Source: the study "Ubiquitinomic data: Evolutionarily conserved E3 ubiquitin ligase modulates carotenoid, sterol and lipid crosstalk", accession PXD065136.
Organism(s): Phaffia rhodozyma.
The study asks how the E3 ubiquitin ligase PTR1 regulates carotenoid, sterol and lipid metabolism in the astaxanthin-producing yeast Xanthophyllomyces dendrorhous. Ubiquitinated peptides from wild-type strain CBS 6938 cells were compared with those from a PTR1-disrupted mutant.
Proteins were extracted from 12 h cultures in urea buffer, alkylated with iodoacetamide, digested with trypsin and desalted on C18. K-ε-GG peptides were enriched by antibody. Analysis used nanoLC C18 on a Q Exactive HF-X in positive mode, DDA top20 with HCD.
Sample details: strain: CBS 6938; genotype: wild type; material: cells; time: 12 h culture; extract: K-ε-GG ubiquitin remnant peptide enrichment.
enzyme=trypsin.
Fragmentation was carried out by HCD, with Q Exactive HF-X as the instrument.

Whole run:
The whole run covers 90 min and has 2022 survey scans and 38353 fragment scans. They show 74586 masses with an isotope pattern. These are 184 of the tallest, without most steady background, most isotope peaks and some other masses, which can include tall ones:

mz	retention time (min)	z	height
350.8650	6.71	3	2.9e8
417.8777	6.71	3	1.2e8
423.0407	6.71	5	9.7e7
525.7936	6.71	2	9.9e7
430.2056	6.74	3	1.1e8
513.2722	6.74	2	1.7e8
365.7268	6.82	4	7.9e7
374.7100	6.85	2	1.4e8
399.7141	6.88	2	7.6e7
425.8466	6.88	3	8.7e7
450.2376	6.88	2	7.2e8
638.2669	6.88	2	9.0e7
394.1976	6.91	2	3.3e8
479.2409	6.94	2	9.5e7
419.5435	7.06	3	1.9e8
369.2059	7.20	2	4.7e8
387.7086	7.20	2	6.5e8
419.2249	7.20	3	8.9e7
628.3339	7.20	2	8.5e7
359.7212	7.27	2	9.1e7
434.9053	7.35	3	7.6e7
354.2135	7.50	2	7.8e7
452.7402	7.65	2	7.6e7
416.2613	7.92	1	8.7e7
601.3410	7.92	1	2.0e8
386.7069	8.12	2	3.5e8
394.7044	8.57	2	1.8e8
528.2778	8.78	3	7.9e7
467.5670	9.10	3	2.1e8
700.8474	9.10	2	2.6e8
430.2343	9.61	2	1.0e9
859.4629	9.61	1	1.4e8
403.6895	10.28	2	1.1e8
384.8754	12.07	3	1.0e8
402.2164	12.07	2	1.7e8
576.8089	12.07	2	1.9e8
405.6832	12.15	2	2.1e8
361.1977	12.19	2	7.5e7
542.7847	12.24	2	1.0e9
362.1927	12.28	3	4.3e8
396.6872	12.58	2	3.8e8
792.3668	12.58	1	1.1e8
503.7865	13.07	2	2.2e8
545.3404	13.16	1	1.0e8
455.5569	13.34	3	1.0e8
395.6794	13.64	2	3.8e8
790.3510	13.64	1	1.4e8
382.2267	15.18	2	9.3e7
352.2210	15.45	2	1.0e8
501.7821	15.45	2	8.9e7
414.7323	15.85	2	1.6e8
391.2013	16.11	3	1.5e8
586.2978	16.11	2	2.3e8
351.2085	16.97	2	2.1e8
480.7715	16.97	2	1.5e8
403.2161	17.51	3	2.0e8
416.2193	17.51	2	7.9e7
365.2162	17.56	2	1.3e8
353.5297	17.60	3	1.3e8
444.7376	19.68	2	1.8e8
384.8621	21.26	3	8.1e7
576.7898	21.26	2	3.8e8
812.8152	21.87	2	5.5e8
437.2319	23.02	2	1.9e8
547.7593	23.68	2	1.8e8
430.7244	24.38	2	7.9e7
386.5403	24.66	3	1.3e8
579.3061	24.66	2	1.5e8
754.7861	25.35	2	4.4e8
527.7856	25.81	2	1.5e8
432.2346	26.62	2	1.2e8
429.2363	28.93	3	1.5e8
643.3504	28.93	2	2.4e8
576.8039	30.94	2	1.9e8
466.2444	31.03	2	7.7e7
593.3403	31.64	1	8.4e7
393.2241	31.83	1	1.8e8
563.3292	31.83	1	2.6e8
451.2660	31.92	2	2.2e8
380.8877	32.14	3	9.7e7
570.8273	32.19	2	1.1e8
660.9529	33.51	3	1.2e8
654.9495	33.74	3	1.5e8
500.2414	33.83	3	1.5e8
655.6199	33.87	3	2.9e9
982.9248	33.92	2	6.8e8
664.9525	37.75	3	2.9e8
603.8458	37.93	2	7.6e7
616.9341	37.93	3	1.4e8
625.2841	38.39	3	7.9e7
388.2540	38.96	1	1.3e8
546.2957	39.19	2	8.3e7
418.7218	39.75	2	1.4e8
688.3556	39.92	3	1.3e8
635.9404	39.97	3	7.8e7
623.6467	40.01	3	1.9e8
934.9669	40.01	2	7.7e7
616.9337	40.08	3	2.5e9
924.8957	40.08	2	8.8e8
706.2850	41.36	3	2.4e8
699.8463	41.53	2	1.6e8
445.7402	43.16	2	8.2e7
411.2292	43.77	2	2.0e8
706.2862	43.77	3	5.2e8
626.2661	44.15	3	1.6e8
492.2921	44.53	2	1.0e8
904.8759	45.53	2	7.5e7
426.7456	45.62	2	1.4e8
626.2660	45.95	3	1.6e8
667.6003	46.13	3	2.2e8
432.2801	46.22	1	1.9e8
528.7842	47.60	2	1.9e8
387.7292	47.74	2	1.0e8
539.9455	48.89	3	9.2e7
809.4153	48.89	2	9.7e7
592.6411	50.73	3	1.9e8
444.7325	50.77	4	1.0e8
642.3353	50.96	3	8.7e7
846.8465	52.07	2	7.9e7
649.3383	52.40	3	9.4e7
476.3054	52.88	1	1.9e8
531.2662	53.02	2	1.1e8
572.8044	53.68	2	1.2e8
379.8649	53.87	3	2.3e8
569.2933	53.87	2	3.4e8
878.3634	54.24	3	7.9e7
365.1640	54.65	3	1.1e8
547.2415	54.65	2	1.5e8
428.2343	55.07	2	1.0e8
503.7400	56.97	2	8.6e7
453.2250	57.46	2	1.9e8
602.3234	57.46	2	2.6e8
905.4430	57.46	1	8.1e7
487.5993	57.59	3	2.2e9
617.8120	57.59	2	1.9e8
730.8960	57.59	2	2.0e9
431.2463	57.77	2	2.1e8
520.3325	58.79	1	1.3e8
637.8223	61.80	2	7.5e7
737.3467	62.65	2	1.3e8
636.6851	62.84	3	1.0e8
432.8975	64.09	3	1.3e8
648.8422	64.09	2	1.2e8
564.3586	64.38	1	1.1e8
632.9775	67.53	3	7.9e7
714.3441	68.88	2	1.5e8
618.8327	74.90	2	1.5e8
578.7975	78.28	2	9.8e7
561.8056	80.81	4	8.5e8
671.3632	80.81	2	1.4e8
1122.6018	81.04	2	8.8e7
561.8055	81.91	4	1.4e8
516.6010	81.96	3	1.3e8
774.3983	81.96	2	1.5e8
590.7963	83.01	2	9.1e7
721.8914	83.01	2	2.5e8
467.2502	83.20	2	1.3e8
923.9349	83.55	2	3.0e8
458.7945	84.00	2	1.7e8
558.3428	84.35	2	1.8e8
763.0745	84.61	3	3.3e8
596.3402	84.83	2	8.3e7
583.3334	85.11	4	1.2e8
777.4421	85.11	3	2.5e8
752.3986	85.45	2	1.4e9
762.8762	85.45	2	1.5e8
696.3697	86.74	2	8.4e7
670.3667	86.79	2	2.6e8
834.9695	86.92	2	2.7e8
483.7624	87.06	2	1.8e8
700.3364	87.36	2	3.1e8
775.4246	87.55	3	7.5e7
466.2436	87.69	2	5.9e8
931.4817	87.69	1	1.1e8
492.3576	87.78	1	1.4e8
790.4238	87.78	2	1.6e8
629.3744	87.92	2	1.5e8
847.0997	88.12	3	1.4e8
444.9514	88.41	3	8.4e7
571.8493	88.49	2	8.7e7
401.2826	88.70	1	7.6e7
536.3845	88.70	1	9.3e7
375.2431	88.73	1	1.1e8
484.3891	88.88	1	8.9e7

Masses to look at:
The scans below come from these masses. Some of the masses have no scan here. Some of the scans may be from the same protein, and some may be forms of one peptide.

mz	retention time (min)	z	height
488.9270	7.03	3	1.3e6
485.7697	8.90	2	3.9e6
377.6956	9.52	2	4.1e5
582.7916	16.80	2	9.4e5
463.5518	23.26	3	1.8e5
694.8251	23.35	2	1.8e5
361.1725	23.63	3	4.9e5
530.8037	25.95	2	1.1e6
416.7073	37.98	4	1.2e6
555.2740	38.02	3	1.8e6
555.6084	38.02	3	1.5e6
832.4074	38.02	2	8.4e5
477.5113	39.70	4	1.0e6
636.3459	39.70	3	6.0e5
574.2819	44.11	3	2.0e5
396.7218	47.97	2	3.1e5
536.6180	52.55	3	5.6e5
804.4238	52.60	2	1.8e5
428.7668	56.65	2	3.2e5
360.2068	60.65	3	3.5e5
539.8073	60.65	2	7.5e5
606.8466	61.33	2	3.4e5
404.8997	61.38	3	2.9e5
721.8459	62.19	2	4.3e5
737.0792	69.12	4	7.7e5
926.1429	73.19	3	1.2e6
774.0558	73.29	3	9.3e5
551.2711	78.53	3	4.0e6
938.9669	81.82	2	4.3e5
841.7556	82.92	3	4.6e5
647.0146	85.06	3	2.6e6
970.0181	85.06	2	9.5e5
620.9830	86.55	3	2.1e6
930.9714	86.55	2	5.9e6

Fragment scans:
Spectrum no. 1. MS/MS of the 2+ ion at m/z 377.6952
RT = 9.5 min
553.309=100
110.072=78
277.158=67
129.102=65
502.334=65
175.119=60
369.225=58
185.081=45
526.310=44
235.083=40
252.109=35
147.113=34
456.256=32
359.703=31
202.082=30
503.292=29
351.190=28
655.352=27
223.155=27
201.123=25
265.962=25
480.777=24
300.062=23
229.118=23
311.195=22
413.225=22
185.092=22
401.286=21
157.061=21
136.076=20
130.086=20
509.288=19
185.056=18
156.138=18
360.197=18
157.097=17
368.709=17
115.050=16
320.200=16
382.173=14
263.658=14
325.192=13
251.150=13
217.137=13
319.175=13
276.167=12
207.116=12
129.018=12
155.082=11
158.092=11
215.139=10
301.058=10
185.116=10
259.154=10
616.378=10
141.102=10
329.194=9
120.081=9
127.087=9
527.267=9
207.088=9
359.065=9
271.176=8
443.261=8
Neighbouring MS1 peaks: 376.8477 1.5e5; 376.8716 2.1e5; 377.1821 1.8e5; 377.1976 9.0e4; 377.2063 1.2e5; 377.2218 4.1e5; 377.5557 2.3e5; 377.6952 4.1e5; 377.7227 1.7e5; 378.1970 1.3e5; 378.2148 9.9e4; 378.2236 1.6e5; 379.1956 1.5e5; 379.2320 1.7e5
Candidate: SNPSPPR [very likely, 95%]
From: Serine/threonine-protein phosphatase (A0A0F7SLN0, Phaffia rhodozyma)
Ion assignments:
- y5, 553.309
- y5 2+, 277.158
- y1, 175.119
- y3, 369.225
- y4, 456.256
- b2, 202.082
- b2-NH3, 185.056
- y1-NH3, 158.092

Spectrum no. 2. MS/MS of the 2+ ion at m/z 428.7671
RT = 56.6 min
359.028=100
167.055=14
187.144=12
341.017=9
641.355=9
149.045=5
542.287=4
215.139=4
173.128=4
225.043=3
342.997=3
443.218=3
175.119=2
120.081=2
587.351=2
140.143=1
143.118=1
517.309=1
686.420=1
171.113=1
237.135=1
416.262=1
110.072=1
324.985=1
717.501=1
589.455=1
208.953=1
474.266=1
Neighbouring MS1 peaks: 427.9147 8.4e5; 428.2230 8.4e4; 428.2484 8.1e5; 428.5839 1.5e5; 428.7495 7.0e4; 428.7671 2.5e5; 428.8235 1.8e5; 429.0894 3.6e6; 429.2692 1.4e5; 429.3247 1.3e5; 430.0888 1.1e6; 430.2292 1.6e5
Candidate: VAVLEIGR [very likely, 90%]
From: PolyC-binding proteins alphaCP-1 and related KH domain proteins (A0A0F7SSP8, Phaffia rhodozyma)
Ion assignments:
- y1, 175.119
- y5, 587.351
- a2, 143.118
- y6, 686.420
- b2, 171.113
- y4, 474.266

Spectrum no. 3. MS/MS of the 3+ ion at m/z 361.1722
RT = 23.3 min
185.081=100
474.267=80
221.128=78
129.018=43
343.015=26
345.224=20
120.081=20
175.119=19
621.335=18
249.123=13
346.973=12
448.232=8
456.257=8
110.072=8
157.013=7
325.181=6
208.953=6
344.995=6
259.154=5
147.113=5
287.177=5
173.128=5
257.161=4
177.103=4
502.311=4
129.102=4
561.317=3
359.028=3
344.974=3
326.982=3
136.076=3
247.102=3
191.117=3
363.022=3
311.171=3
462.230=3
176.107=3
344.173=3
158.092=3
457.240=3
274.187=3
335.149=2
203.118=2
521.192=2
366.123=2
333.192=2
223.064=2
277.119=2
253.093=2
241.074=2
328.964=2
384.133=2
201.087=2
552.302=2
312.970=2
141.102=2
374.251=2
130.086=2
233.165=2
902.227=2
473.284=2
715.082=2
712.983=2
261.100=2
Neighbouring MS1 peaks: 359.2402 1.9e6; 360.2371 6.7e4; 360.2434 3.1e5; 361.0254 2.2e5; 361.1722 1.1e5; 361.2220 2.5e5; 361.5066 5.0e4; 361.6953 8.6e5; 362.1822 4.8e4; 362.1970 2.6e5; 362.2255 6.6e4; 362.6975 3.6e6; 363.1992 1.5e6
Candidate: HDMHLIC(cam)R [very likely, 90%]
From: Serine/threonine-protein phosphatase (A0A0F7SLN0, Phaffia rhodozyma)
Ion assignments:
- y1, 175.119
- y3, 448.232
- imm H, 110.072
- y4, 561.317
- y1-NH3, 158.092
- y2, 335.149
- b4, 521.192
- b3-H2O, 366.123
- b2, 253.093
- b3, 384.133
- b4 2+, 261.100

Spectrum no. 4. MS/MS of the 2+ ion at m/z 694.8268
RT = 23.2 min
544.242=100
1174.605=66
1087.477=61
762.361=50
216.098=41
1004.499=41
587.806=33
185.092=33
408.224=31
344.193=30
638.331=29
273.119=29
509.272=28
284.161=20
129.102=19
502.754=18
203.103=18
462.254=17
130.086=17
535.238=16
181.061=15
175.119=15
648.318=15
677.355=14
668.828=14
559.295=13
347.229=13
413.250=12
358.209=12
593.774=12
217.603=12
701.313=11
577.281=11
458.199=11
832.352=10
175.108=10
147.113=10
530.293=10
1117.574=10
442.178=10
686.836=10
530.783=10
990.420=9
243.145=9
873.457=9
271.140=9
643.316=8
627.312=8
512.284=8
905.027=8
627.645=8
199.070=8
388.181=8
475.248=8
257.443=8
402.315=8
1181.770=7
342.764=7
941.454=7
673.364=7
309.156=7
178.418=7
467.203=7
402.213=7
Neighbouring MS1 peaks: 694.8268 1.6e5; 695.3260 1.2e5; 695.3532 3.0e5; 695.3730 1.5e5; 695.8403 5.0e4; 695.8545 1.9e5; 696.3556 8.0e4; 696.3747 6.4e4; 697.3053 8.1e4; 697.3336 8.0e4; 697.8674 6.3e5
Candidate: TTVPGTMTC(cam)HGAR [near certain, 99%]
From: Developmentally regulated gtp binding protein 1 (A0A0F7SJL1, Phaffia rhodozyma)
Ion assignments:
- y10 2+, 544.242
- y10, 1087.477
- b2-H2O, 185.092
- b3-H2O, 284.161
- b2, 203.103
- y10-H2O 2+, 535.238
- y1, 175.119
- y11 2+, 593.774
- y6, 701.313
- y8-H2O 2+, 458.199
- y7, 832.352
- a2, 175.108
- y9, 990.420
- y8 2+, 467.203

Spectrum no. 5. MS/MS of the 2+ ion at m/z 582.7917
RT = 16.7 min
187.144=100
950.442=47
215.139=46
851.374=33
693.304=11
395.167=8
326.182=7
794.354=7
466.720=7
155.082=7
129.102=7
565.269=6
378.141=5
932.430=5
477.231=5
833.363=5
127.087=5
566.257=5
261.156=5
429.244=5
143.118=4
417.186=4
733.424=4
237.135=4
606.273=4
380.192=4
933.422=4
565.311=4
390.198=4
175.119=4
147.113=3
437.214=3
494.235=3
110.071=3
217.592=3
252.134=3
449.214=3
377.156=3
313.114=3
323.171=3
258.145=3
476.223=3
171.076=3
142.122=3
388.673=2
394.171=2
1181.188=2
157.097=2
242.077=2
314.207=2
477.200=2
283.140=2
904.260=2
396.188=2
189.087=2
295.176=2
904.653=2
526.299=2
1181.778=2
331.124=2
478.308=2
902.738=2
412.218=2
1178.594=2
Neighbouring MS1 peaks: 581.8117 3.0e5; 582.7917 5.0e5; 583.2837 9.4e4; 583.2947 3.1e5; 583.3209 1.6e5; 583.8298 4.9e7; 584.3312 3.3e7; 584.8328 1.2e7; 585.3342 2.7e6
Candidate: TIVGTSESNEK [near certain, 99%]
From: PolyC-binding proteins alphaCP-1 and related KH domain proteins (A0A0F7SSP8, Phaffia rhodozyma)
Ion assignments:
- a2, 187.144
- y9, 950.442
- b2, 215.139
- y8, 851.374
- y6, 693.304
- y7, 794.354
- y9-H2O 2+, 466.720
- y1-H2O, 129.102
- y9-H2O, 932.430
- y4, 477.231
- y8-H2O, 833.363
- y8-H2O 2+, 417.186
- y5, 606.273
- y9-NH3, 933.422
- y3, 390.198
- y1, 147.113
- int(ESN-H2O), 313.114
- y2-H2O, 258.145
- int(TS-H2O), 171.076
- y7-H2O 2+, 388.673
- int(VG), 157.097
- b3, 314.207
- int(TS), 189.087
- int(ESN), 331.124

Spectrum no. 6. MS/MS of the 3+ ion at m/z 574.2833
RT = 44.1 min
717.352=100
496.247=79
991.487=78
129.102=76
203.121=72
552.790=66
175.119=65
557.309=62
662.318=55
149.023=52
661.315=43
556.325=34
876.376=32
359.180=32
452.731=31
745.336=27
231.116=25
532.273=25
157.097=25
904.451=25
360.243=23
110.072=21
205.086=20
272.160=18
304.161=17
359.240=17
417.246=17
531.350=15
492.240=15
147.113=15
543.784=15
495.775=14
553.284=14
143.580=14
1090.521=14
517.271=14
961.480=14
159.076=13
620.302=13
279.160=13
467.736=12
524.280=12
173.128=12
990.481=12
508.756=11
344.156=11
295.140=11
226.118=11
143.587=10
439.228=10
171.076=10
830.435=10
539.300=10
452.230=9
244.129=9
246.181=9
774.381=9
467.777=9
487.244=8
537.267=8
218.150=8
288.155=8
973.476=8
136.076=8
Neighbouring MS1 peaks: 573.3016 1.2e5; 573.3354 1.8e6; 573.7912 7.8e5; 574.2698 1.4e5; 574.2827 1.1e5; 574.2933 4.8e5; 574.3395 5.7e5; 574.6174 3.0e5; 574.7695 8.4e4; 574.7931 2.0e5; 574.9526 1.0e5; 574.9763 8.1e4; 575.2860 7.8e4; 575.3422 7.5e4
Candidate: MVASK(gg)EMLPQSTER [near certain, 99%]
From: PolyC-binding proteins alphaCP-1 and related KH domain proteins (A0A0F7SSP8, Phaffia rhodozyma)
Ion assignments:
- y6, 717.352
- a2, 203.121
- y1, 175.119
- y6 2+, 359.180
- b2, 231.116
- y2, 304.161
- y4, 492.240
- y2-H2O 2+, 143.580
- y9, 1090.521
- y8, 961.480
- y5, 620.302
- y7, 830.435

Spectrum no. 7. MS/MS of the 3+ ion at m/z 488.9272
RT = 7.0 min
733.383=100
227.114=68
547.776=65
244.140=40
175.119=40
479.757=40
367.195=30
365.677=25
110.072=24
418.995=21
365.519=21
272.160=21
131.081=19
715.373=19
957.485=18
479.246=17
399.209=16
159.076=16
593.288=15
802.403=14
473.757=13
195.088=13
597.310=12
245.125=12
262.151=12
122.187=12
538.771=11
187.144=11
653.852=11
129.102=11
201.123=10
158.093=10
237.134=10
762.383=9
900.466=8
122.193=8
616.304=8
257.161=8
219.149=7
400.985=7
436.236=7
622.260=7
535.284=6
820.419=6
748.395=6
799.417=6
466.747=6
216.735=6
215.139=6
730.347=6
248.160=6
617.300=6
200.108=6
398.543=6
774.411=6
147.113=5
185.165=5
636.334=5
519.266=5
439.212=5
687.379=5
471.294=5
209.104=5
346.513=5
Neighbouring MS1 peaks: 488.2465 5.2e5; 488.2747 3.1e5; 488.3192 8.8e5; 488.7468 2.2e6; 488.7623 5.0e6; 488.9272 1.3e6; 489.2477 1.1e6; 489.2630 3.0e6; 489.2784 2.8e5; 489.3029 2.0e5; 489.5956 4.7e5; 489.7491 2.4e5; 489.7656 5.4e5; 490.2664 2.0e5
Candidate: SALVHGTSAK(gg)HSR [near certain, 99%]
From: Developmentally regulated gtp binding protein 1 (A0A0F7SJL1, Phaffia rhodozyma)
Ion assignments:
- y9 2+, 547.776
- y2-H2O, 244.140
- y1, 175.119
- imm H, 110.072
- b3, 272.160
- a2, 131.081
- y8, 957.485
- y8 2+, 479.246
- y3, 399.209
- b2, 159.076
- y10 2+, 597.310
- y2-NH3, 245.125
- y2, 262.151
- y9-H2O 2+, 538.771
- y11 2+, 653.852
- y1-NH3, 158.093
- y7, 900.466
- y11 3+, 436.236
- y6, 799.417
- y3 2+, 200.108
- y10 3+, 398.543
Probably co-isolated: SRPTSSVSR, charge 2, m/z 488.76; its peaks: y5 535.284, b6 616.304, y6 636.334, b7 715.373, y7 733.383, b8 802.403

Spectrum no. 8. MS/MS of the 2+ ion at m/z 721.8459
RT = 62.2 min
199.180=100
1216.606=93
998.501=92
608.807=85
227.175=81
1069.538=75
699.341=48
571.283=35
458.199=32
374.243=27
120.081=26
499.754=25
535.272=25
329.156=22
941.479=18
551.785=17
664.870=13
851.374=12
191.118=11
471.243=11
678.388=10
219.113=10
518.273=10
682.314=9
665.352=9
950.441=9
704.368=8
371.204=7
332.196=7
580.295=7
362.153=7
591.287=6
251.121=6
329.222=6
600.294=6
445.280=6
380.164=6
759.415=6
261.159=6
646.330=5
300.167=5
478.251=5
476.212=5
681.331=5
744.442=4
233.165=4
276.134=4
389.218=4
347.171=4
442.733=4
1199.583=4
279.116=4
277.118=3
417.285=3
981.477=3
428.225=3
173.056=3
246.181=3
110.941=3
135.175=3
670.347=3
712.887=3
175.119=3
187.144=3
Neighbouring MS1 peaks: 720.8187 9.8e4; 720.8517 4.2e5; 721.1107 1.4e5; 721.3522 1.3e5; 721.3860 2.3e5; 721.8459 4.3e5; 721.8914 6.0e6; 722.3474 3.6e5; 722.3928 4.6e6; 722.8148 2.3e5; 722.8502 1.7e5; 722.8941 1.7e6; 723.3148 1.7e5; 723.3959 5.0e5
Candidate: MFTIVGTSESNEK [very likely, 90%]
From: PolyC-binding proteins alphaCP-1 and related KH domain proteins (A0A0F7SSP8, Phaffia rhodozyma)
Ion assignments:
- imm F, 120.081
- y8, 851.374
- y9, 950.441
- b3-H2O, 362.153
- a2, 251.121
- b3, 380.164
- b2, 279.116

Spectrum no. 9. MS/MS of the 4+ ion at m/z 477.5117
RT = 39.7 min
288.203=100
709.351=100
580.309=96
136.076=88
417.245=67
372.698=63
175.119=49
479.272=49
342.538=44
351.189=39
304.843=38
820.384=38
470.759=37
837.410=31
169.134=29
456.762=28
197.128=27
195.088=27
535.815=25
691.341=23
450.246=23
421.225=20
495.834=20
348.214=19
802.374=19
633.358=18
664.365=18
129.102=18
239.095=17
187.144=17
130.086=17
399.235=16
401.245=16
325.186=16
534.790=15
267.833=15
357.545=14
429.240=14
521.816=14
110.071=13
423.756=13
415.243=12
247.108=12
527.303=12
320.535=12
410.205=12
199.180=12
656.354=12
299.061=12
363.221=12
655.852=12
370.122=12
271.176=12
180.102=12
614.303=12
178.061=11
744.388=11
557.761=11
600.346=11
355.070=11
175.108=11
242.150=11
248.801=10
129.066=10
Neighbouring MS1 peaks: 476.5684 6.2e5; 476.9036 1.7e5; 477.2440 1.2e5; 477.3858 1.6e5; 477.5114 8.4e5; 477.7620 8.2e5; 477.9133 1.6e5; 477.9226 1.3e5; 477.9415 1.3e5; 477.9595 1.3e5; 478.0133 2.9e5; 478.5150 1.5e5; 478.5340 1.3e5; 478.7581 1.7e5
Candidate: GHRPGKPVQLQEYEIR [near certain, 99%]
From: a variant or close relative of Serine/threonine-protein phosphatase (A0A0F7SLN0, Phaffia rhodozyma)
Ion assignments:
- y2, 288.203
- y5, 709.351
- y4, 580.309
- imm Y, 136.076
- y3, 417.245
- y1, 175.119
- b9 2+, 479.272
- b3, 351.189
- y6-NH3, 820.384
- b9-NH3 2+, 470.759
- y6, 837.410
- int(PV-CO), 169.134
- int(PV), 197.128
- b2, 195.088
- b10 2+, 535.815
- y5-H2O, 691.341
- b6, 633.358
- b12 2+, 664.365
- y3-H2O, 399.235
- int(PVQ), 325.186
- b10 3+, 357.545
- imm H, 110.071
- b8 2+, 415.243
- b10-NH3 2+, 527.303
- y6-H2O 2+, 410.205
- b12-NH3 2+ 13C, 656.354
- b12-NH3 2+, 655.852
- y2-NH3, 271.176
- int(QL), 242.150

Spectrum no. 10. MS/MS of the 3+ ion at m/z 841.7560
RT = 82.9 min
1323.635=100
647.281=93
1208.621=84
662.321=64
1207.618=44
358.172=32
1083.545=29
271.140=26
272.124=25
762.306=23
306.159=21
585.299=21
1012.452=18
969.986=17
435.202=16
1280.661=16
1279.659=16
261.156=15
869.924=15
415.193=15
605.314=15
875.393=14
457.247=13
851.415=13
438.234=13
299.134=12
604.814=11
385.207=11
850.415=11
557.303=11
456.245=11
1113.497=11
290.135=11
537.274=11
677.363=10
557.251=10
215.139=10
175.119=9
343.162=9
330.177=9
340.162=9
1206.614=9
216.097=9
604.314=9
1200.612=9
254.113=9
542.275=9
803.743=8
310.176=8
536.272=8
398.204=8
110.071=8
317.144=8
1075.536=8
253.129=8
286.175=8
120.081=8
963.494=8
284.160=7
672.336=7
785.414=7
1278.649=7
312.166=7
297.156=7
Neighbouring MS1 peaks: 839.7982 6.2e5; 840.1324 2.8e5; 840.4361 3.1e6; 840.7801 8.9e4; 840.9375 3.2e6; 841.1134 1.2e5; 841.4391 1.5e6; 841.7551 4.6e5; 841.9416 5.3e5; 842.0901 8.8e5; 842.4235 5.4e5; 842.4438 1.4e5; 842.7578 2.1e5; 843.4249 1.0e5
Candidate: DK(gg)GGISITNTVPLTHIDPDEMR [near certain, 99%]
From: Developmentally regulated gtp binding protein 1 (A0A0F7SJL1, Phaffia rhodozyma)
Ion assignments:
- y11, 1323.635
- y5, 647.281
- y11 2+, 662.321
- b2, 358.172
- y20 2+, 1083.545
- y6, 762.306
- y2, 306.159
- b5, 585.299
- y8, 1012.452
- y17 2+, 969.986
- y3, 435.202
- b12-H2O 13C, 1280.661
- b12-H2O, 1279.659
- y15 2+, 869.924
- b3, 415.193
- y7, 875.393
- int(TNT-H2O), 299.134
- a5, 557.303
- y9, 1113.497
- int(PLTHID), 677.363
- y9 2+, 557.251
- int(IT), 215.139
- y1, 175.119
- a2, 330.177
- b2-H2O, 340.162
- int(TN), 216.097
- b11, 1200.612
- b10-H2O 2+, 542.275
- imm H, 110.071
- int(TNT), 317.144
- b6, 672.336
- b7, 785.414

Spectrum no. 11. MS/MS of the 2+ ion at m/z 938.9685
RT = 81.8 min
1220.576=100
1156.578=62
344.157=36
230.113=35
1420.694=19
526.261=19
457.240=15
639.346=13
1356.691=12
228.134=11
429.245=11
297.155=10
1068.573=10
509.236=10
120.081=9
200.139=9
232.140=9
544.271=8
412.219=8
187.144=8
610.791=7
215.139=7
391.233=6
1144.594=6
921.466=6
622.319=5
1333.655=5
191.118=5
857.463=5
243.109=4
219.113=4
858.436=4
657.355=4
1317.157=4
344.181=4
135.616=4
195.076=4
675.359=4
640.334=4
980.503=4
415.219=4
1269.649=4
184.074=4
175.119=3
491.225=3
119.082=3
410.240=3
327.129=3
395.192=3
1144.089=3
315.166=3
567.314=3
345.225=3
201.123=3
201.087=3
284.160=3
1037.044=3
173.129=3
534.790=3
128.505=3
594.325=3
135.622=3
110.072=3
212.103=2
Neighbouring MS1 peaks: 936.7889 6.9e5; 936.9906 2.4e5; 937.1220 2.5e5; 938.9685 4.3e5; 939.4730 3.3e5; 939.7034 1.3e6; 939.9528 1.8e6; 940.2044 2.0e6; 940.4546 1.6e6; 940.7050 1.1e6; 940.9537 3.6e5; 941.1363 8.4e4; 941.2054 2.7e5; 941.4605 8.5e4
Candidate: TQNISIPSDM(ox)VGC(cam)IIGR [near certain, 99%]
From: PolyC-binding proteins alphaCP-1 and related KH domain proteins (A0A0F7SSP8, Phaffia rhodozyma)
Ion assignments:
- y11, 1220.576
- y11-CH4SO, 1156.578
- b3, 344.157
- b2, 230.113
- y13, 1420.694
- b5-H2O, 526.261
- b4, 457.240
- b6-H2O, 639.346
- y13-CH4SO, 1356.691
- int(NI), 228.134
- a4, 429.245
- int(NIS-H2O), 297.155
- int(NI-CO), 200.139
- y2, 232.140
- b5, 544.271
- y11 2+, 610.791
- y8, 921.466
- y12, 1333.655
- y8-CH4SO, 857.463
- int(QN), 243.109
- b6, 657.355
- y6, 675.359
- b6-NH3, 640.334
- y1, 175.119
- b3-NH3, 327.129
- int(NIS), 315.166
- y3, 345.225
- int(IS), 201.123
- int(IS-CO), 173.129
- b2-H2O, 212.103

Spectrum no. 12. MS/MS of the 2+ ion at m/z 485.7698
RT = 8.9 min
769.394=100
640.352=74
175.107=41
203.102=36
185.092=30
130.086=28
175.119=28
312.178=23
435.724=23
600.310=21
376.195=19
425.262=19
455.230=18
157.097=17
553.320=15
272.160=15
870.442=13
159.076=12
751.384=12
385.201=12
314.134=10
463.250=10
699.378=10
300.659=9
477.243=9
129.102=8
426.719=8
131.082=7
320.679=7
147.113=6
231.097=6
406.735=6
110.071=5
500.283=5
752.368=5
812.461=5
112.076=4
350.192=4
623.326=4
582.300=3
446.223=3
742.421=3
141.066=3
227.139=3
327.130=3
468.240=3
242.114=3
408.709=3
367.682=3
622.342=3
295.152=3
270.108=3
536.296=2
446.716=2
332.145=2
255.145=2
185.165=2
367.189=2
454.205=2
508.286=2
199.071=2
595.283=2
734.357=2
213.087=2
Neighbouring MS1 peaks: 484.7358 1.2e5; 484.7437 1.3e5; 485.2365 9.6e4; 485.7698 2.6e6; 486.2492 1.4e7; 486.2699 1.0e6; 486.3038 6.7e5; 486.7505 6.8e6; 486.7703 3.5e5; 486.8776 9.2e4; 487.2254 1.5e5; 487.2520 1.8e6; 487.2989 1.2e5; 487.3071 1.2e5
Relative to scan 7, this peptide measures about 494.23 Da lighter. Shared peaks include that scan's b2 and b3. Shifted by that mass, divided by the ion's charge: scan 7's y8 to 463.250 (y5 here), y9 2+ to 300.659 (y6 2+ here), y10 2+ to 350.192 (y7 2+ here), y11 2+ to 406.735 (y8 2+ here).
Candidate: SALVHGTSAK [near certain, 99%]
From: Developmentally regulated gtp binding protein 1 (A0A0F7SJL1, Phaffia rhodozyma)
Ion assignments:
- y1-NH3, 130.086
- y6, 600.310
- b3, 272.160
- b2, 159.076
- y5, 463.250
- y7, 699.378
- y6 2+, 300.659
- y1-H2O, 129.102
- a2, 131.082
- y1, 147.113
- y8 2+, 406.735
- imm H, 110.071
- y8, 812.461
- y7 2+, 350.192
- y6-H2O, 582.300
- y5-NH3, 446.223
- b2-H2O, 141.066
- b5, 508.286
Probably co-isolated: TTESQLHR, charge 2, m/z 486.25; its peaks: y1 175.119, b2 203.102, y2 312.178, b3 332.145, y3 425.262, y4 553.320, y5 640.352, y6 769.394, y7 870.442

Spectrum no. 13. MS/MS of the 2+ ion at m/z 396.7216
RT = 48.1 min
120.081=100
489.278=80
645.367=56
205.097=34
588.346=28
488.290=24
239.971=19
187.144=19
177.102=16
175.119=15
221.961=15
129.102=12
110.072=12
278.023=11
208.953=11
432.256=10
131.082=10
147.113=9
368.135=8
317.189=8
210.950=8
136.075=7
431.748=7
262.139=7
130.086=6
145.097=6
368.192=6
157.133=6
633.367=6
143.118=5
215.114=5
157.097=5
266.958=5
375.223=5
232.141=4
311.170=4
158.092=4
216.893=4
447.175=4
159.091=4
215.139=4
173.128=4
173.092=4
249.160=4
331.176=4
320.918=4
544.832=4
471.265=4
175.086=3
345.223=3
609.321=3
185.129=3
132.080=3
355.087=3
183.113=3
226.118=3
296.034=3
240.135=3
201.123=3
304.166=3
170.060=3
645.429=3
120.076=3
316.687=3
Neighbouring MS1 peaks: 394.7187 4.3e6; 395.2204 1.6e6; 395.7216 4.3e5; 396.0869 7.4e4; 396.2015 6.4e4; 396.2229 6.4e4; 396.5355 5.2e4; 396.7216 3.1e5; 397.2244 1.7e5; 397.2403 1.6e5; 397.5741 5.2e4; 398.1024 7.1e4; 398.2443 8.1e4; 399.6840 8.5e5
Candidate: FGVGSIGR [near certain, 99%]
From: Serine/threonine-protein phosphatase (A0A0F7SLN0, Phaffia rhodozyma)
Ion assignments:
- imm F, 120.081
- y5, 489.278
- y7, 645.367
- b2, 205.097
- y6, 588.346
- a2, 177.102
- y1, 175.119
- int(GV-CO), 129.102
- y4, 432.256
- y2-NH3, 215.114
- int(GV), 157.097
- y2, 232.141
- y1-NH3, 158.092
- int(SI-CO), 173.128
- y5-H2O, 471.265
- y3, 345.223
- int(SI-H2O), 183.113
- int(SI), 201.123
- b3, 304.166

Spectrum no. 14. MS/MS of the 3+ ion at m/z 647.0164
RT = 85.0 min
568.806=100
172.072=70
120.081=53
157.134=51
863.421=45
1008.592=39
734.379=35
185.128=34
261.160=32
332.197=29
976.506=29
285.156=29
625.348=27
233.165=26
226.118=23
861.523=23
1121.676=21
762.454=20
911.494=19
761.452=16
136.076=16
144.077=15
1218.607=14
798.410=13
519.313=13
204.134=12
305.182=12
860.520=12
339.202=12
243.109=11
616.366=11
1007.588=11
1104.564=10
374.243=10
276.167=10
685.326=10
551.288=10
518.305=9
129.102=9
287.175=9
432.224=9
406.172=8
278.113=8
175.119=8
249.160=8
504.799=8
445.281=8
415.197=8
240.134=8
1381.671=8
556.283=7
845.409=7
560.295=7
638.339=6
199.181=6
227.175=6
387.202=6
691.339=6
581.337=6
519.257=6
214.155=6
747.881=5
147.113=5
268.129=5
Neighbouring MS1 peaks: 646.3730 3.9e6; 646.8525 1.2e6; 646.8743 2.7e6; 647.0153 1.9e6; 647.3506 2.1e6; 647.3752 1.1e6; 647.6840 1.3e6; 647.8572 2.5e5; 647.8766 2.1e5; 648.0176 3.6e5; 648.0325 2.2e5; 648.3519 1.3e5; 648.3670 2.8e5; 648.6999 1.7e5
Candidate: ALFLLYNQLESEK(gg)TR [near certain, 99%]
From: PolyC-binding proteins alphaCP-1 and related KH domain proteins (A0A0F7SSP8, Phaffia rhodozyma)
Ion assignments:
- imm F, 120.081
- a2, 157.134
- y6, 863.421
- y5, 734.379
- b2, 185.128
- b3, 332.197
- y7, 976.506
- imm Y, 136.076
- y9, 1218.607
- y8, 1104.564
- int(LFL), 374.243
- y2, 276.167
- y3, 518.305
- int(YNQ), 406.172
- y1, 175.119
- b4, 445.281
- y10, 1381.671
- y6-H2O, 845.409
- y10 2+, 691.339
- int(LYNQ), 519.257
- y11 2+, 747.881

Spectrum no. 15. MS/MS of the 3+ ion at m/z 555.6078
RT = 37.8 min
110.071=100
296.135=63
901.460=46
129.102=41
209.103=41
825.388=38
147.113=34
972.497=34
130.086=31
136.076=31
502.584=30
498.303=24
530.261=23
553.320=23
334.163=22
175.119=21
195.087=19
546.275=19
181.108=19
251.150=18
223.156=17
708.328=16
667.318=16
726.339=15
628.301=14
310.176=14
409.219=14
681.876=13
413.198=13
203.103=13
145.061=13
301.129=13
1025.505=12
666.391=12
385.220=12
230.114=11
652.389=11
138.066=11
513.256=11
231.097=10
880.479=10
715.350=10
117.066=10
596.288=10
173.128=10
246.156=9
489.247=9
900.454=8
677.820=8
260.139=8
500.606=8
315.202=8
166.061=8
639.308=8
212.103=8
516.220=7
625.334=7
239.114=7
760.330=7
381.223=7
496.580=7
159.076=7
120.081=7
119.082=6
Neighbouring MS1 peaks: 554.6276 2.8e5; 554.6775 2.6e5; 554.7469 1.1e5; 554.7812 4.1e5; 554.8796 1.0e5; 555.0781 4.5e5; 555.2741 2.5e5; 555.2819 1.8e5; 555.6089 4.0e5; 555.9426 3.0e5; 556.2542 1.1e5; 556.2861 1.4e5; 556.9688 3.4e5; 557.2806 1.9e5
Candidate: TGHITESLGTHGYYK with an M+1 precursor [near certain, 99%]
From: Uncharacterized conserved protein (A0A0F7SEW1, Phaffia rhodozyma)
Ion assignments:
- imm H, 110.071
- b3, 296.135
- y1-H2O, 129.102
- y7, 825.388
- y1, 147.113
- y1-NH3, 130.086
- imm Y, 136.076
- y13 3+, 502.584
- y4, 530.261
- y5 2+, 334.163
- int(GH), 195.087
- int(HI), 251.150
- int(HI-CO), 223.156
- b7-H2O, 708.328
- y5, 667.318
- b7, 726.339
- y11 2+, 628.301
- y2, 310.176
- b4, 409.219
- y7 2+, 413.198
- int(TE-CO), 203.103
- y9, 1025.505
- y9 2+, 513.256
- int(TE), 231.097
- b12 2+, 596.288
- b13 2+, 677.820
- b6, 639.308
- int(TH), 239.114
- a4, 381.223
- b2, 159.076

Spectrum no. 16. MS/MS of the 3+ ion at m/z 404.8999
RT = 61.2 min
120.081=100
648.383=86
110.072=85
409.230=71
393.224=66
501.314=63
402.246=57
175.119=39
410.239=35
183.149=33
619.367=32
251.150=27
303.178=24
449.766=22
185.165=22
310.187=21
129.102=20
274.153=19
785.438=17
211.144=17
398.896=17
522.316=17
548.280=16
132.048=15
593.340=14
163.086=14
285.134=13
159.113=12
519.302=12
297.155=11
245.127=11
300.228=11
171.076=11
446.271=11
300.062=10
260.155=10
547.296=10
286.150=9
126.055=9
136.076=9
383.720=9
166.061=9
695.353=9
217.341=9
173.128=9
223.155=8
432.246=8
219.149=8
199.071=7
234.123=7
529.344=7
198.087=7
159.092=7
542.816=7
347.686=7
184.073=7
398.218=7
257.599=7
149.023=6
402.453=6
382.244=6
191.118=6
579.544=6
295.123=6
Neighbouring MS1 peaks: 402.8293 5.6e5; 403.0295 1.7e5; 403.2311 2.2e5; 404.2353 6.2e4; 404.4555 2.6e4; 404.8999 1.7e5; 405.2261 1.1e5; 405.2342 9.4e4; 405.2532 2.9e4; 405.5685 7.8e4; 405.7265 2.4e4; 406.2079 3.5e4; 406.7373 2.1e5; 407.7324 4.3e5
Candidate: QSVLHFVVQR [near certain, 99%]
From: Uncharacterized conserved protein (A0A0F7SEW1, Phaffia rhodozyma)
Ion assignments:
- imm F, 120.081
- y5, 648.383
- imm H, 110.072
- y6 2+, 393.224
- y4, 501.314
- y3, 402.246
- y1, 175.119
- b4-H2O, 410.239
- int(LH), 251.150
- y2, 303.178
- y7 2+, 449.766
- b5-H2O 2+, 274.153
- y6, 785.438
- prec-H2O 3+, 398.896
- b5-NH3, 548.280
- int(HF), 285.134
- b3-H2O, 297.155
- b5-H2O, 547.296
- y2-NH3, 286.150
- b6-NH3, 695.353
- int(LH-CO), 223.155
- b2-NH3, 199.071
- b2-H2O, 198.087
- y9 2+, 542.816
- b6-H2O 2+, 347.686
- int(LHF), 398.218

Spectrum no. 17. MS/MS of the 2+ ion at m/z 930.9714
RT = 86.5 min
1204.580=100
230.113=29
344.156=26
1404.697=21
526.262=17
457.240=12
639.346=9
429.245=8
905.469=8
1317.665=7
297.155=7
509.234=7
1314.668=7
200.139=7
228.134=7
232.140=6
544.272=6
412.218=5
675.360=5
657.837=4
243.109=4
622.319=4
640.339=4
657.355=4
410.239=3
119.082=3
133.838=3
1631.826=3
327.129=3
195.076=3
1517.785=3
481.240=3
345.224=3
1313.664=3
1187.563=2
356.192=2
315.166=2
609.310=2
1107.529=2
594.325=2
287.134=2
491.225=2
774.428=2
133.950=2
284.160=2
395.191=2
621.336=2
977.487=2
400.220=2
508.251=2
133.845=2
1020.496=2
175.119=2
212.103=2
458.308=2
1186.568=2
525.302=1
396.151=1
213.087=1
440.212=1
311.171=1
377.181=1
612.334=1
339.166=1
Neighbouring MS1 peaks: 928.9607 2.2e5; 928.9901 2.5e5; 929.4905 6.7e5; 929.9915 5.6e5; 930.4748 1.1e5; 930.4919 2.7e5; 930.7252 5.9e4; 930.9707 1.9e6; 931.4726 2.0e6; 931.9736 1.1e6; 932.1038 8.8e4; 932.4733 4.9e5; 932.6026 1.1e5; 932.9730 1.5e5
Against scan 11, the neutral mass is about 15.99 Da lighter. Recurring here: scan 11's b3, b4, b5, b6, y1, y2, y3 and y6. Shifted by that mass: that scan's y8 to 905.469, y11 to 1204.580, y12 to 1317.665, y13 to 1404.697.
Candidate: TQNISIPSDMVGC(cam)IIGR [near certain, 99%]
From: PolyC-binding proteins alphaCP-1 and related KH domain proteins (A0A0F7SSP8, Phaffia rhodozyma)
Ion assignments:
- y11, 1204.580
- b2, 230.113
- b3, 344.156
- y13, 1404.697
- b5-H2O, 526.262
- b4, 457.240
- b6-H2O, 639.346
- a4, 429.245
- y8, 905.469
- y12, 1317.665
- int(NIS-H2O), 297.155
- int(NI-CO), 200.139
- int(NI), 228.134
- y2, 232.140
- b5, 544.272
- y6, 675.360
- int(QN), 243.109
- b6, 657.355
- y15, 1631.826
- b3-NH3, 327.129
- y14, 1517.785
- y3, 345.224
- y11-NH3, 1187.563
- int(QNI), 356.192
- int(NIS), 315.166
- y10, 1107.529
- y7, 774.428
- y9, 1020.496
- y1, 175.119
- b2-H2O, 212.103
- y4, 458.308
- b11, 1186.568
- b2-NH3, 213.087
- b4-NH3, 440.212

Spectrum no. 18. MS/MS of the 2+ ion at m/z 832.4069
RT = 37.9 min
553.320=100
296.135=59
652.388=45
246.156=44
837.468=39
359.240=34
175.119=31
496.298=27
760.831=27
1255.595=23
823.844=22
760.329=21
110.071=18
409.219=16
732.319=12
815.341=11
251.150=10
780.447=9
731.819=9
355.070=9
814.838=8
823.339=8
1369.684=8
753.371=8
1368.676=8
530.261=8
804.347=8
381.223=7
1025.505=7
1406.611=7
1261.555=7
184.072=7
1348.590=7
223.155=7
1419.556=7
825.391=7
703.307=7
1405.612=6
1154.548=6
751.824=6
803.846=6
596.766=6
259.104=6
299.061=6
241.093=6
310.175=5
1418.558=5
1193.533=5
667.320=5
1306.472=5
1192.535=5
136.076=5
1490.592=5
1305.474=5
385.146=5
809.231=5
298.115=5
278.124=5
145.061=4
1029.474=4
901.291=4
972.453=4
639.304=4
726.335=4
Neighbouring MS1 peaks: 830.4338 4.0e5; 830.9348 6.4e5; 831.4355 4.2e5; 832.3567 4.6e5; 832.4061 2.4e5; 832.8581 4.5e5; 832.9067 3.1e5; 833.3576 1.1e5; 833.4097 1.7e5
Candidate: TGHITESLGTHGYYK [near certain, 99%]
From: Uncharacterized conserved protein (A0A0F7SEW1, Phaffia rhodozyma)
Ion assignments:
- b3, 296.135
- y11, 1255.595
- imm H, 110.071
- b4, 409.219
- y12 13C, 1369.684
- y13 2+, 753.371
- y12, 1368.676
- y4, 530.261
- a4, 381.223
- y9, 1025.505
- y7, 825.391
- y10, 1154.548
- y2, 310.175
- y5, 667.320
- imm Y, 136.076
- b3-H2O, 278.124
- b6, 639.304
- b7, 726.335

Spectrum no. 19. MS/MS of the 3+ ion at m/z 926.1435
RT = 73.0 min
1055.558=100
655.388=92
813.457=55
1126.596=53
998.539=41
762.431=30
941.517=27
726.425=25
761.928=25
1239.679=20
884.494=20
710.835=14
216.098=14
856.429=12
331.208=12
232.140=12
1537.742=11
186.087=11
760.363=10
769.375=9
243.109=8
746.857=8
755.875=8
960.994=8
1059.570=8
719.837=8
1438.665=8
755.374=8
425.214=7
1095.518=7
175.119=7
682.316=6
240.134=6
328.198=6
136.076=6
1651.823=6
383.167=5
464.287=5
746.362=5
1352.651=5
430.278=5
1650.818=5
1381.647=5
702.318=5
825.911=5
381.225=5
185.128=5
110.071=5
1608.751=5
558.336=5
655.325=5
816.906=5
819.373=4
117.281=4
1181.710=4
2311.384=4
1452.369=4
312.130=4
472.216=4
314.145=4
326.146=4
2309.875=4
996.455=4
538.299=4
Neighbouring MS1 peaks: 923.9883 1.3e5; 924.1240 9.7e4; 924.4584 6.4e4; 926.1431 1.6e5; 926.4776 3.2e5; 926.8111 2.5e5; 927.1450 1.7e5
Candidate: GQGTVLYHPGAGGDAGVLAGGGASAPGAVVGR [near certain, 99%]
From: PolyC-binding proteins alphaCP-1 and related KH domain proteins (A0A0F7SSP8, Phaffia rhodozyma)
Ion assignments:
- y13, 1055.558
- y7, 655.388
- y9, 813.457
- y14, 1126.596
- y12, 998.539
- y11, 941.517
- y8, 726.425
- y15, 1239.679
- y10, 884.494
- b16-H2O 2+, 710.835
- int(GAS), 216.098
- b8, 856.429
- y3, 331.208
- y2, 232.140
- b17, 1537.742
- b2, 186.087
- b17-H2O 2+, 760.363
- b17 2+, 769.375
- b3, 243.109
- y24 2+, 960.994
- b16 2+, 719.837
- b16, 1438.665
- b5-H2O, 425.214
- y1, 175.119
- b15-H2O 2+, 682.316
- y7 2+, 328.198
- imm Y, 136.076
- b18 13C, 1651.823
- y4, 430.278
- b18, 1650.818
- b15, 1381.647
- b18 2+, 825.911
- int(LA), 185.128
- imm H, 110.071
- y6, 558.336
- b18-H2O 2+, 816.906
- b4-H2O, 326.146
- b6-H2O, 538.299

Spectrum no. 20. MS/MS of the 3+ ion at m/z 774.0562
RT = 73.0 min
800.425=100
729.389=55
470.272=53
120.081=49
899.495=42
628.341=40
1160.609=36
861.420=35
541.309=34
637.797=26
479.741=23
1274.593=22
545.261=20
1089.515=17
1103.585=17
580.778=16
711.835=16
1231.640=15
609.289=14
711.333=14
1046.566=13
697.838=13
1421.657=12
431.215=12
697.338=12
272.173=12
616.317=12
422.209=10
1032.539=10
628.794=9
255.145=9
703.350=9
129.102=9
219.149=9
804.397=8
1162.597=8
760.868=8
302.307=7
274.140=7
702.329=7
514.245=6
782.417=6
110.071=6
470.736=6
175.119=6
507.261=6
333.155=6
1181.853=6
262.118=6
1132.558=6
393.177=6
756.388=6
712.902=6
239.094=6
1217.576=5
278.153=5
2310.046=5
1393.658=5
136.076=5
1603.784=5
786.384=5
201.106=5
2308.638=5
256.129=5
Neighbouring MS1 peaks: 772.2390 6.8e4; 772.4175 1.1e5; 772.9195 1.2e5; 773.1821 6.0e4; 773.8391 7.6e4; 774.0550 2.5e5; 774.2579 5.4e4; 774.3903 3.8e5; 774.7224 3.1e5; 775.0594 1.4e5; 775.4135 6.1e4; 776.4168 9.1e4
Candidate: RPSAGFSTGPMAGGFVATSAPTPR [near certain, 99%]
From: PolyC-binding proteins alphaCP-1 and related KH domain proteins (A0A0F7SSP8, Phaffia rhodozyma)
Ion assignments:
- y8, 800.425
- y7, 729.389
- y4, 470.272
- imm F, 120.081
- y9, 899.495
- y6, 628.341
- y12, 1160.609
- b9, 861.420
- y5, 541.309
- b14 2+, 637.797
- b10 2+, 479.741
- b14, 1274.593
- b11 2+, 545.261
- b11, 1089.515
- y11, 1103.585
- b12 2+, 580.778
- b15 2+ 13C, 711.835
- y13, 1231.640
- b13 2+, 609.289
- b15 2+, 711.333
- y10, 1046.566
- b15, 1421.657
- b9 2+, 431.215
- y2, 272.173
- b6, 616.317
- b9-H2O 2+, 422.209
- b14-H2O 2+, 628.794
- y2-NH3, 255.145
- b7, 703.350
- b8, 804.397
- b16 2+, 760.868
- b15-H2O 2+, 702.329
- y8-H2O, 782.417
- b10-H2O 2+, 470.736
- y1, 175.119
- int(AGGF), 333.155
- int(GGF), 262.118
- int(GFST), 393.177
- b13, 1217.576
- a15, 1393.658
- b8-H2O, 786.384
- int(PSA), 256.129

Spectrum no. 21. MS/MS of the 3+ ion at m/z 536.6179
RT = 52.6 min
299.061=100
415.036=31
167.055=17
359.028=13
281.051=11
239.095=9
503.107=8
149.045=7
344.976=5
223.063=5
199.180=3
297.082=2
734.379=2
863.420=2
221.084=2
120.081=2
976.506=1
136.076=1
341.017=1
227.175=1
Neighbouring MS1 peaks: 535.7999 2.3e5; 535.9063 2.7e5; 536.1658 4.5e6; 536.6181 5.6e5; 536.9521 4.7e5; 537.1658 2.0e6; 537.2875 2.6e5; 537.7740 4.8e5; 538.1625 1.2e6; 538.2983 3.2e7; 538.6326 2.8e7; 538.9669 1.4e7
Compared with scan 14, this peptide measures about 331.20 Da lighter. The peaks in common include that scan's y5, y6 and y7.
Candidate: LLYNQLESEK(gg)TR [very likely, 90%]
From: PolyC-binding proteins alphaCP-1 and related KH domain proteins (A0A0F7SSP8, Phaffia rhodozyma)
Ion assignments:
- a2, 199.180
- y5, 734.379
- y6, 863.420
- y7, 976.506
- imm Y, 136.076
- b2, 227.175

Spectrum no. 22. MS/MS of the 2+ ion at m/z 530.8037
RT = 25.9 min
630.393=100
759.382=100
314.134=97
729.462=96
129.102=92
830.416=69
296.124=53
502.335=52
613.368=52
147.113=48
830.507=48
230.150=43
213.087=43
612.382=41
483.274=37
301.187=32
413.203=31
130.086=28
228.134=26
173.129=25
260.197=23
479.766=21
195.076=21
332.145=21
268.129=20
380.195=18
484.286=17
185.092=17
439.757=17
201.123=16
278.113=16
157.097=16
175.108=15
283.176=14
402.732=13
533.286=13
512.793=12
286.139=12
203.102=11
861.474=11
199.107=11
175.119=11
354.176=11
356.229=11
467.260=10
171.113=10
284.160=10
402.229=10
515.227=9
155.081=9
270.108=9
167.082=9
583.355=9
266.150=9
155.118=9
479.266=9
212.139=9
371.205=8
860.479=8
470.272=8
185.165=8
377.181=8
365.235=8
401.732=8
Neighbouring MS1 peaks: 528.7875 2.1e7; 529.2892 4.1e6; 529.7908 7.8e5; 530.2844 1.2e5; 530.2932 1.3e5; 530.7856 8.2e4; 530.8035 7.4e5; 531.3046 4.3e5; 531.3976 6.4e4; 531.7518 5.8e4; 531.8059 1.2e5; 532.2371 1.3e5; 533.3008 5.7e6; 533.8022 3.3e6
Candidate: (ac)-STTVQK(gg)IK [near certain, 99%]
From: Developmentally regulated gtp binding protein 1 (A0A0F7SJL1, Phaffia rhodozyma)
Ion assignments:
- y4, 630.393
- b3-H2O, 314.134
- y5, 729.462
- y1-H2O, 129.102
- y3, 502.335
- y4-NH3, 613.368
- y1, 147.113
- y6, 830.507
- b2-H2O, 213.087
- y4-H2O, 612.382
- b4-H2O, 413.203
- y1-NH3, 130.086
- y2, 260.197
- b3, 332.145
- int(QK(gg)I), 484.286
- a2, 203.102
- int(VQK(gg)I), 583.355
- int(VQK(gg)), 470.272
- y5 2+, 365.235

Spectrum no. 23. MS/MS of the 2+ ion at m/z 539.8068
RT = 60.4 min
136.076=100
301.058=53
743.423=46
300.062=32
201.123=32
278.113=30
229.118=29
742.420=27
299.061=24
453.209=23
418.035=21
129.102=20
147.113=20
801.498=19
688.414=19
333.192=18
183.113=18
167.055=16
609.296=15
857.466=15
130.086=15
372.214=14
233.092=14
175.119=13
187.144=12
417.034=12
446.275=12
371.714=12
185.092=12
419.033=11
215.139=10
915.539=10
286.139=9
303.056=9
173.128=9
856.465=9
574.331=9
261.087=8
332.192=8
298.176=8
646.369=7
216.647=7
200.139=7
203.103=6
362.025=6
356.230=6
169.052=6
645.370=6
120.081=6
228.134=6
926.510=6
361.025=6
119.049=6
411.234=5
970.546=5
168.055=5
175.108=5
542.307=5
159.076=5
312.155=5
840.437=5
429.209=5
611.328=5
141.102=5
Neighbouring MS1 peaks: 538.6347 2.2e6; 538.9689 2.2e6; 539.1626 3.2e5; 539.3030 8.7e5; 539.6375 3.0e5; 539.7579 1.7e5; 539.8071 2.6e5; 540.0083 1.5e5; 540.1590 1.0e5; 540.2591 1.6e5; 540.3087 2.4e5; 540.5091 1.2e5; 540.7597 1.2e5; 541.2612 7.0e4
Candidate: YNIK(gg)LWK [near certain, 99%]
From: Serine/threonine-protein phosphatase (A0A0F7SLN0, Phaffia rhodozyma)
Ion assignments:
- imm Y, 136.076
- b2, 278.113
- y1-H2O, 129.102
- y1, 147.113
- y5, 801.498
- y4, 688.414
- y2, 333.192
- y1-NH3, 130.086
- y3, 446.275
- y6, 915.539
- b2-NH3, 261.087
- int(K(gg)LW), 542.307

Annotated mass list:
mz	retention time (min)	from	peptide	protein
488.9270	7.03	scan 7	SALVHGTSAK(gg)HSR	Developmentally regulated gtp binding protein 1 (A0A0F7SJL1)
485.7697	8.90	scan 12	SALVHGTSAK	Developmentally regulated gtp binding protein 1 (A0A0F7SJL1)
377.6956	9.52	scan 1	SNPSPPR	Serine/threonine-protein phosphatase (A0A0F7SLN0)
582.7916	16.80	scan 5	TIVGTSESNEK	PolyC-binding proteins alphaCP-1 and related KH domain proteins (A0A0F7SSP8)
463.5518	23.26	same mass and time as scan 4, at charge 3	TTVPGTMTC(cam)HGAR	Developmentally regulated gtp binding protein 1 (A0A0F7SJL1)
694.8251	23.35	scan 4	TTVPGTMTC(cam)HGAR	Developmentally regulated gtp binding protein 1 (A0A0F7SJL1)
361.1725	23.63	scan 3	HDMHLIC(cam)R	Serine/threonine-protein phosphatase (A0A0F7SLN0)
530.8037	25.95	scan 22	(ac)-STTVQK(gg)IK	Developmentally regulated gtp binding protein 1 (A0A0F7SJL1)
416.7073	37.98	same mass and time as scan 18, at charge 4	TGHITESLGTHGYYK	Uncharacterized conserved protein (A0A0F7SEW1)
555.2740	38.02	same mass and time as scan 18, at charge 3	TGHITESLGTHGYYK	Uncharacterized conserved protein (A0A0F7SEW1)
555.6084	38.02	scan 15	TGHITESLGTHGYYK with an M+1 precursor	Uncharacterized conserved protein (A0A0F7SEW1)
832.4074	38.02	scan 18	TGHITESLGTHGYYK	Uncharacterized conserved protein (A0A0F7SEW1)
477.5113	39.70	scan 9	GHRPGKPVQLQEYEIR	a variant or close relative of Serine/threonine-protein phosphatase (A0A0F7SLN0)
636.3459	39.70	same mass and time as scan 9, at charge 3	GHRPGKPVQLQEYEIR	a variant or close relative of Serine/threonine-protein phosphatase (A0A0F7SLN0)
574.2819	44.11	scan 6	MVASK(gg)EMLPQSTER	PolyC-binding proteins alphaCP-1 and related KH domain proteins (A0A0F7SSP8)
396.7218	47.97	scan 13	FGVGSIGR	Serine/threonine-protein phosphatase (A0A0F7SLN0)
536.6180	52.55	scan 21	LLYNQLESEK(gg)TR	PolyC-binding proteins alphaCP-1 and related KH domain proteins (A0A0F7SSP8)
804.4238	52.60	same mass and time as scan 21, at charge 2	LLYNQLESEK(gg)TR	PolyC-binding proteins alphaCP-1 and related KH domain proteins (A0A0F7SSP8)
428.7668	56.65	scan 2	VAVLEIGR	PolyC-binding proteins alphaCP-1 and related KH domain proteins (A0A0F7SSP8)
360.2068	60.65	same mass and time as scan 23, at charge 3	YNIK(gg)LWK	Serine/threonine-protein phosphatase (A0A0F7SLN0)
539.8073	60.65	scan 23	YNIK(gg)LWK	Serine/threonine-protein phosphatase (A0A0F7SLN0)
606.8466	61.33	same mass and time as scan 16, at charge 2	QSVLHFVVQR	Uncharacterized conserved protein (A0A0F7SEW1)
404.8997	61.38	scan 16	QSVLHFVVQR	Uncharacterized conserved protein (A0A0F7SEW1)
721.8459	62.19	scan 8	MFTIVGTSESNEK	PolyC-binding proteins alphaCP-1 and related KH domain proteins (A0A0F7SSP8)
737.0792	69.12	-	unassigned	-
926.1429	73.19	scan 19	GQGTVLYHPGAGGDAGVLAGGGASAPGAVVGR	PolyC-binding proteins alphaCP-1 and related KH domain proteins (A0A0F7SSP8)
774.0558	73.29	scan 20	RPSAGFSTGPMAGGFVATSAPTPR	PolyC-binding proteins alphaCP-1 and related KH domain proteins (A0A0F7SSP8)
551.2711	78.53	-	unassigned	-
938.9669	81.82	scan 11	TQNISIPSDM(ox)VGC(cam)IIGR	PolyC-binding proteins alphaCP-1 and related KH domain proteins (A0A0F7SSP8)
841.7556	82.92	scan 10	DK(gg)GGISITNTVPLTHIDPDEMR	Developmentally regulated gtp binding protein 1 (A0A0F7SJL1)
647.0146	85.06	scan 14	ALFLLYNQLESEK(gg)TR	PolyC-binding proteins alphaCP-1 and related KH domain proteins (A0A0F7SSP8)
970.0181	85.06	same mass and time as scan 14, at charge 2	ALFLLYNQLESEK(gg)TR	PolyC-binding proteins alphaCP-1 and related KH domain proteins (A0A0F7SSP8)
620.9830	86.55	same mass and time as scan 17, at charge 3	TQNISIPSDMVGC(cam)IIGR	PolyC-binding proteins alphaCP-1 and related KH domain proteins (A0A0F7SSP8)
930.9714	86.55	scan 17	TQNISIPSDMVGC(cam)IIGR	PolyC-binding proteins alphaCP-1 and related KH domain proteins (A0A0F7SSP8)

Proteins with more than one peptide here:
- Scans 1, 3, 9, 13 and 23: 5 peptides of Serine/threonine-protein phosphatase (A0A0F7SLN0, Phaffia rhodozyma) or of its close relatives.
- Scans 2, 5, 6, 8, 11, 14, 17, 19, 20 and 21: 9 peptides of PolyC-binding proteins alphaCP-1 and related KH domain proteins (A0A0F7SSP8, Phaffia rhodozyma). These scans cover residues 1-14, 27-34, 43-98, 130-146 and 176-203 of its 215 residues.
- Scans 4, 7, 10, 12 and 22: 5 peptides of Developmentally regulated gtp binding protein 1 (A0A0F7SJL1, Phaffia rhodozyma). These scans cover residues 2-9, 100-112, 185-206 and 336-348 of its 369 residues.
- Scans 15, 16 and 18: 2 peptides of Uncharacterized conserved protein (A0A0F7SEW1, Phaffia rhodozyma). These scans cover residues 606-615 and 760-774 of its 823 residues.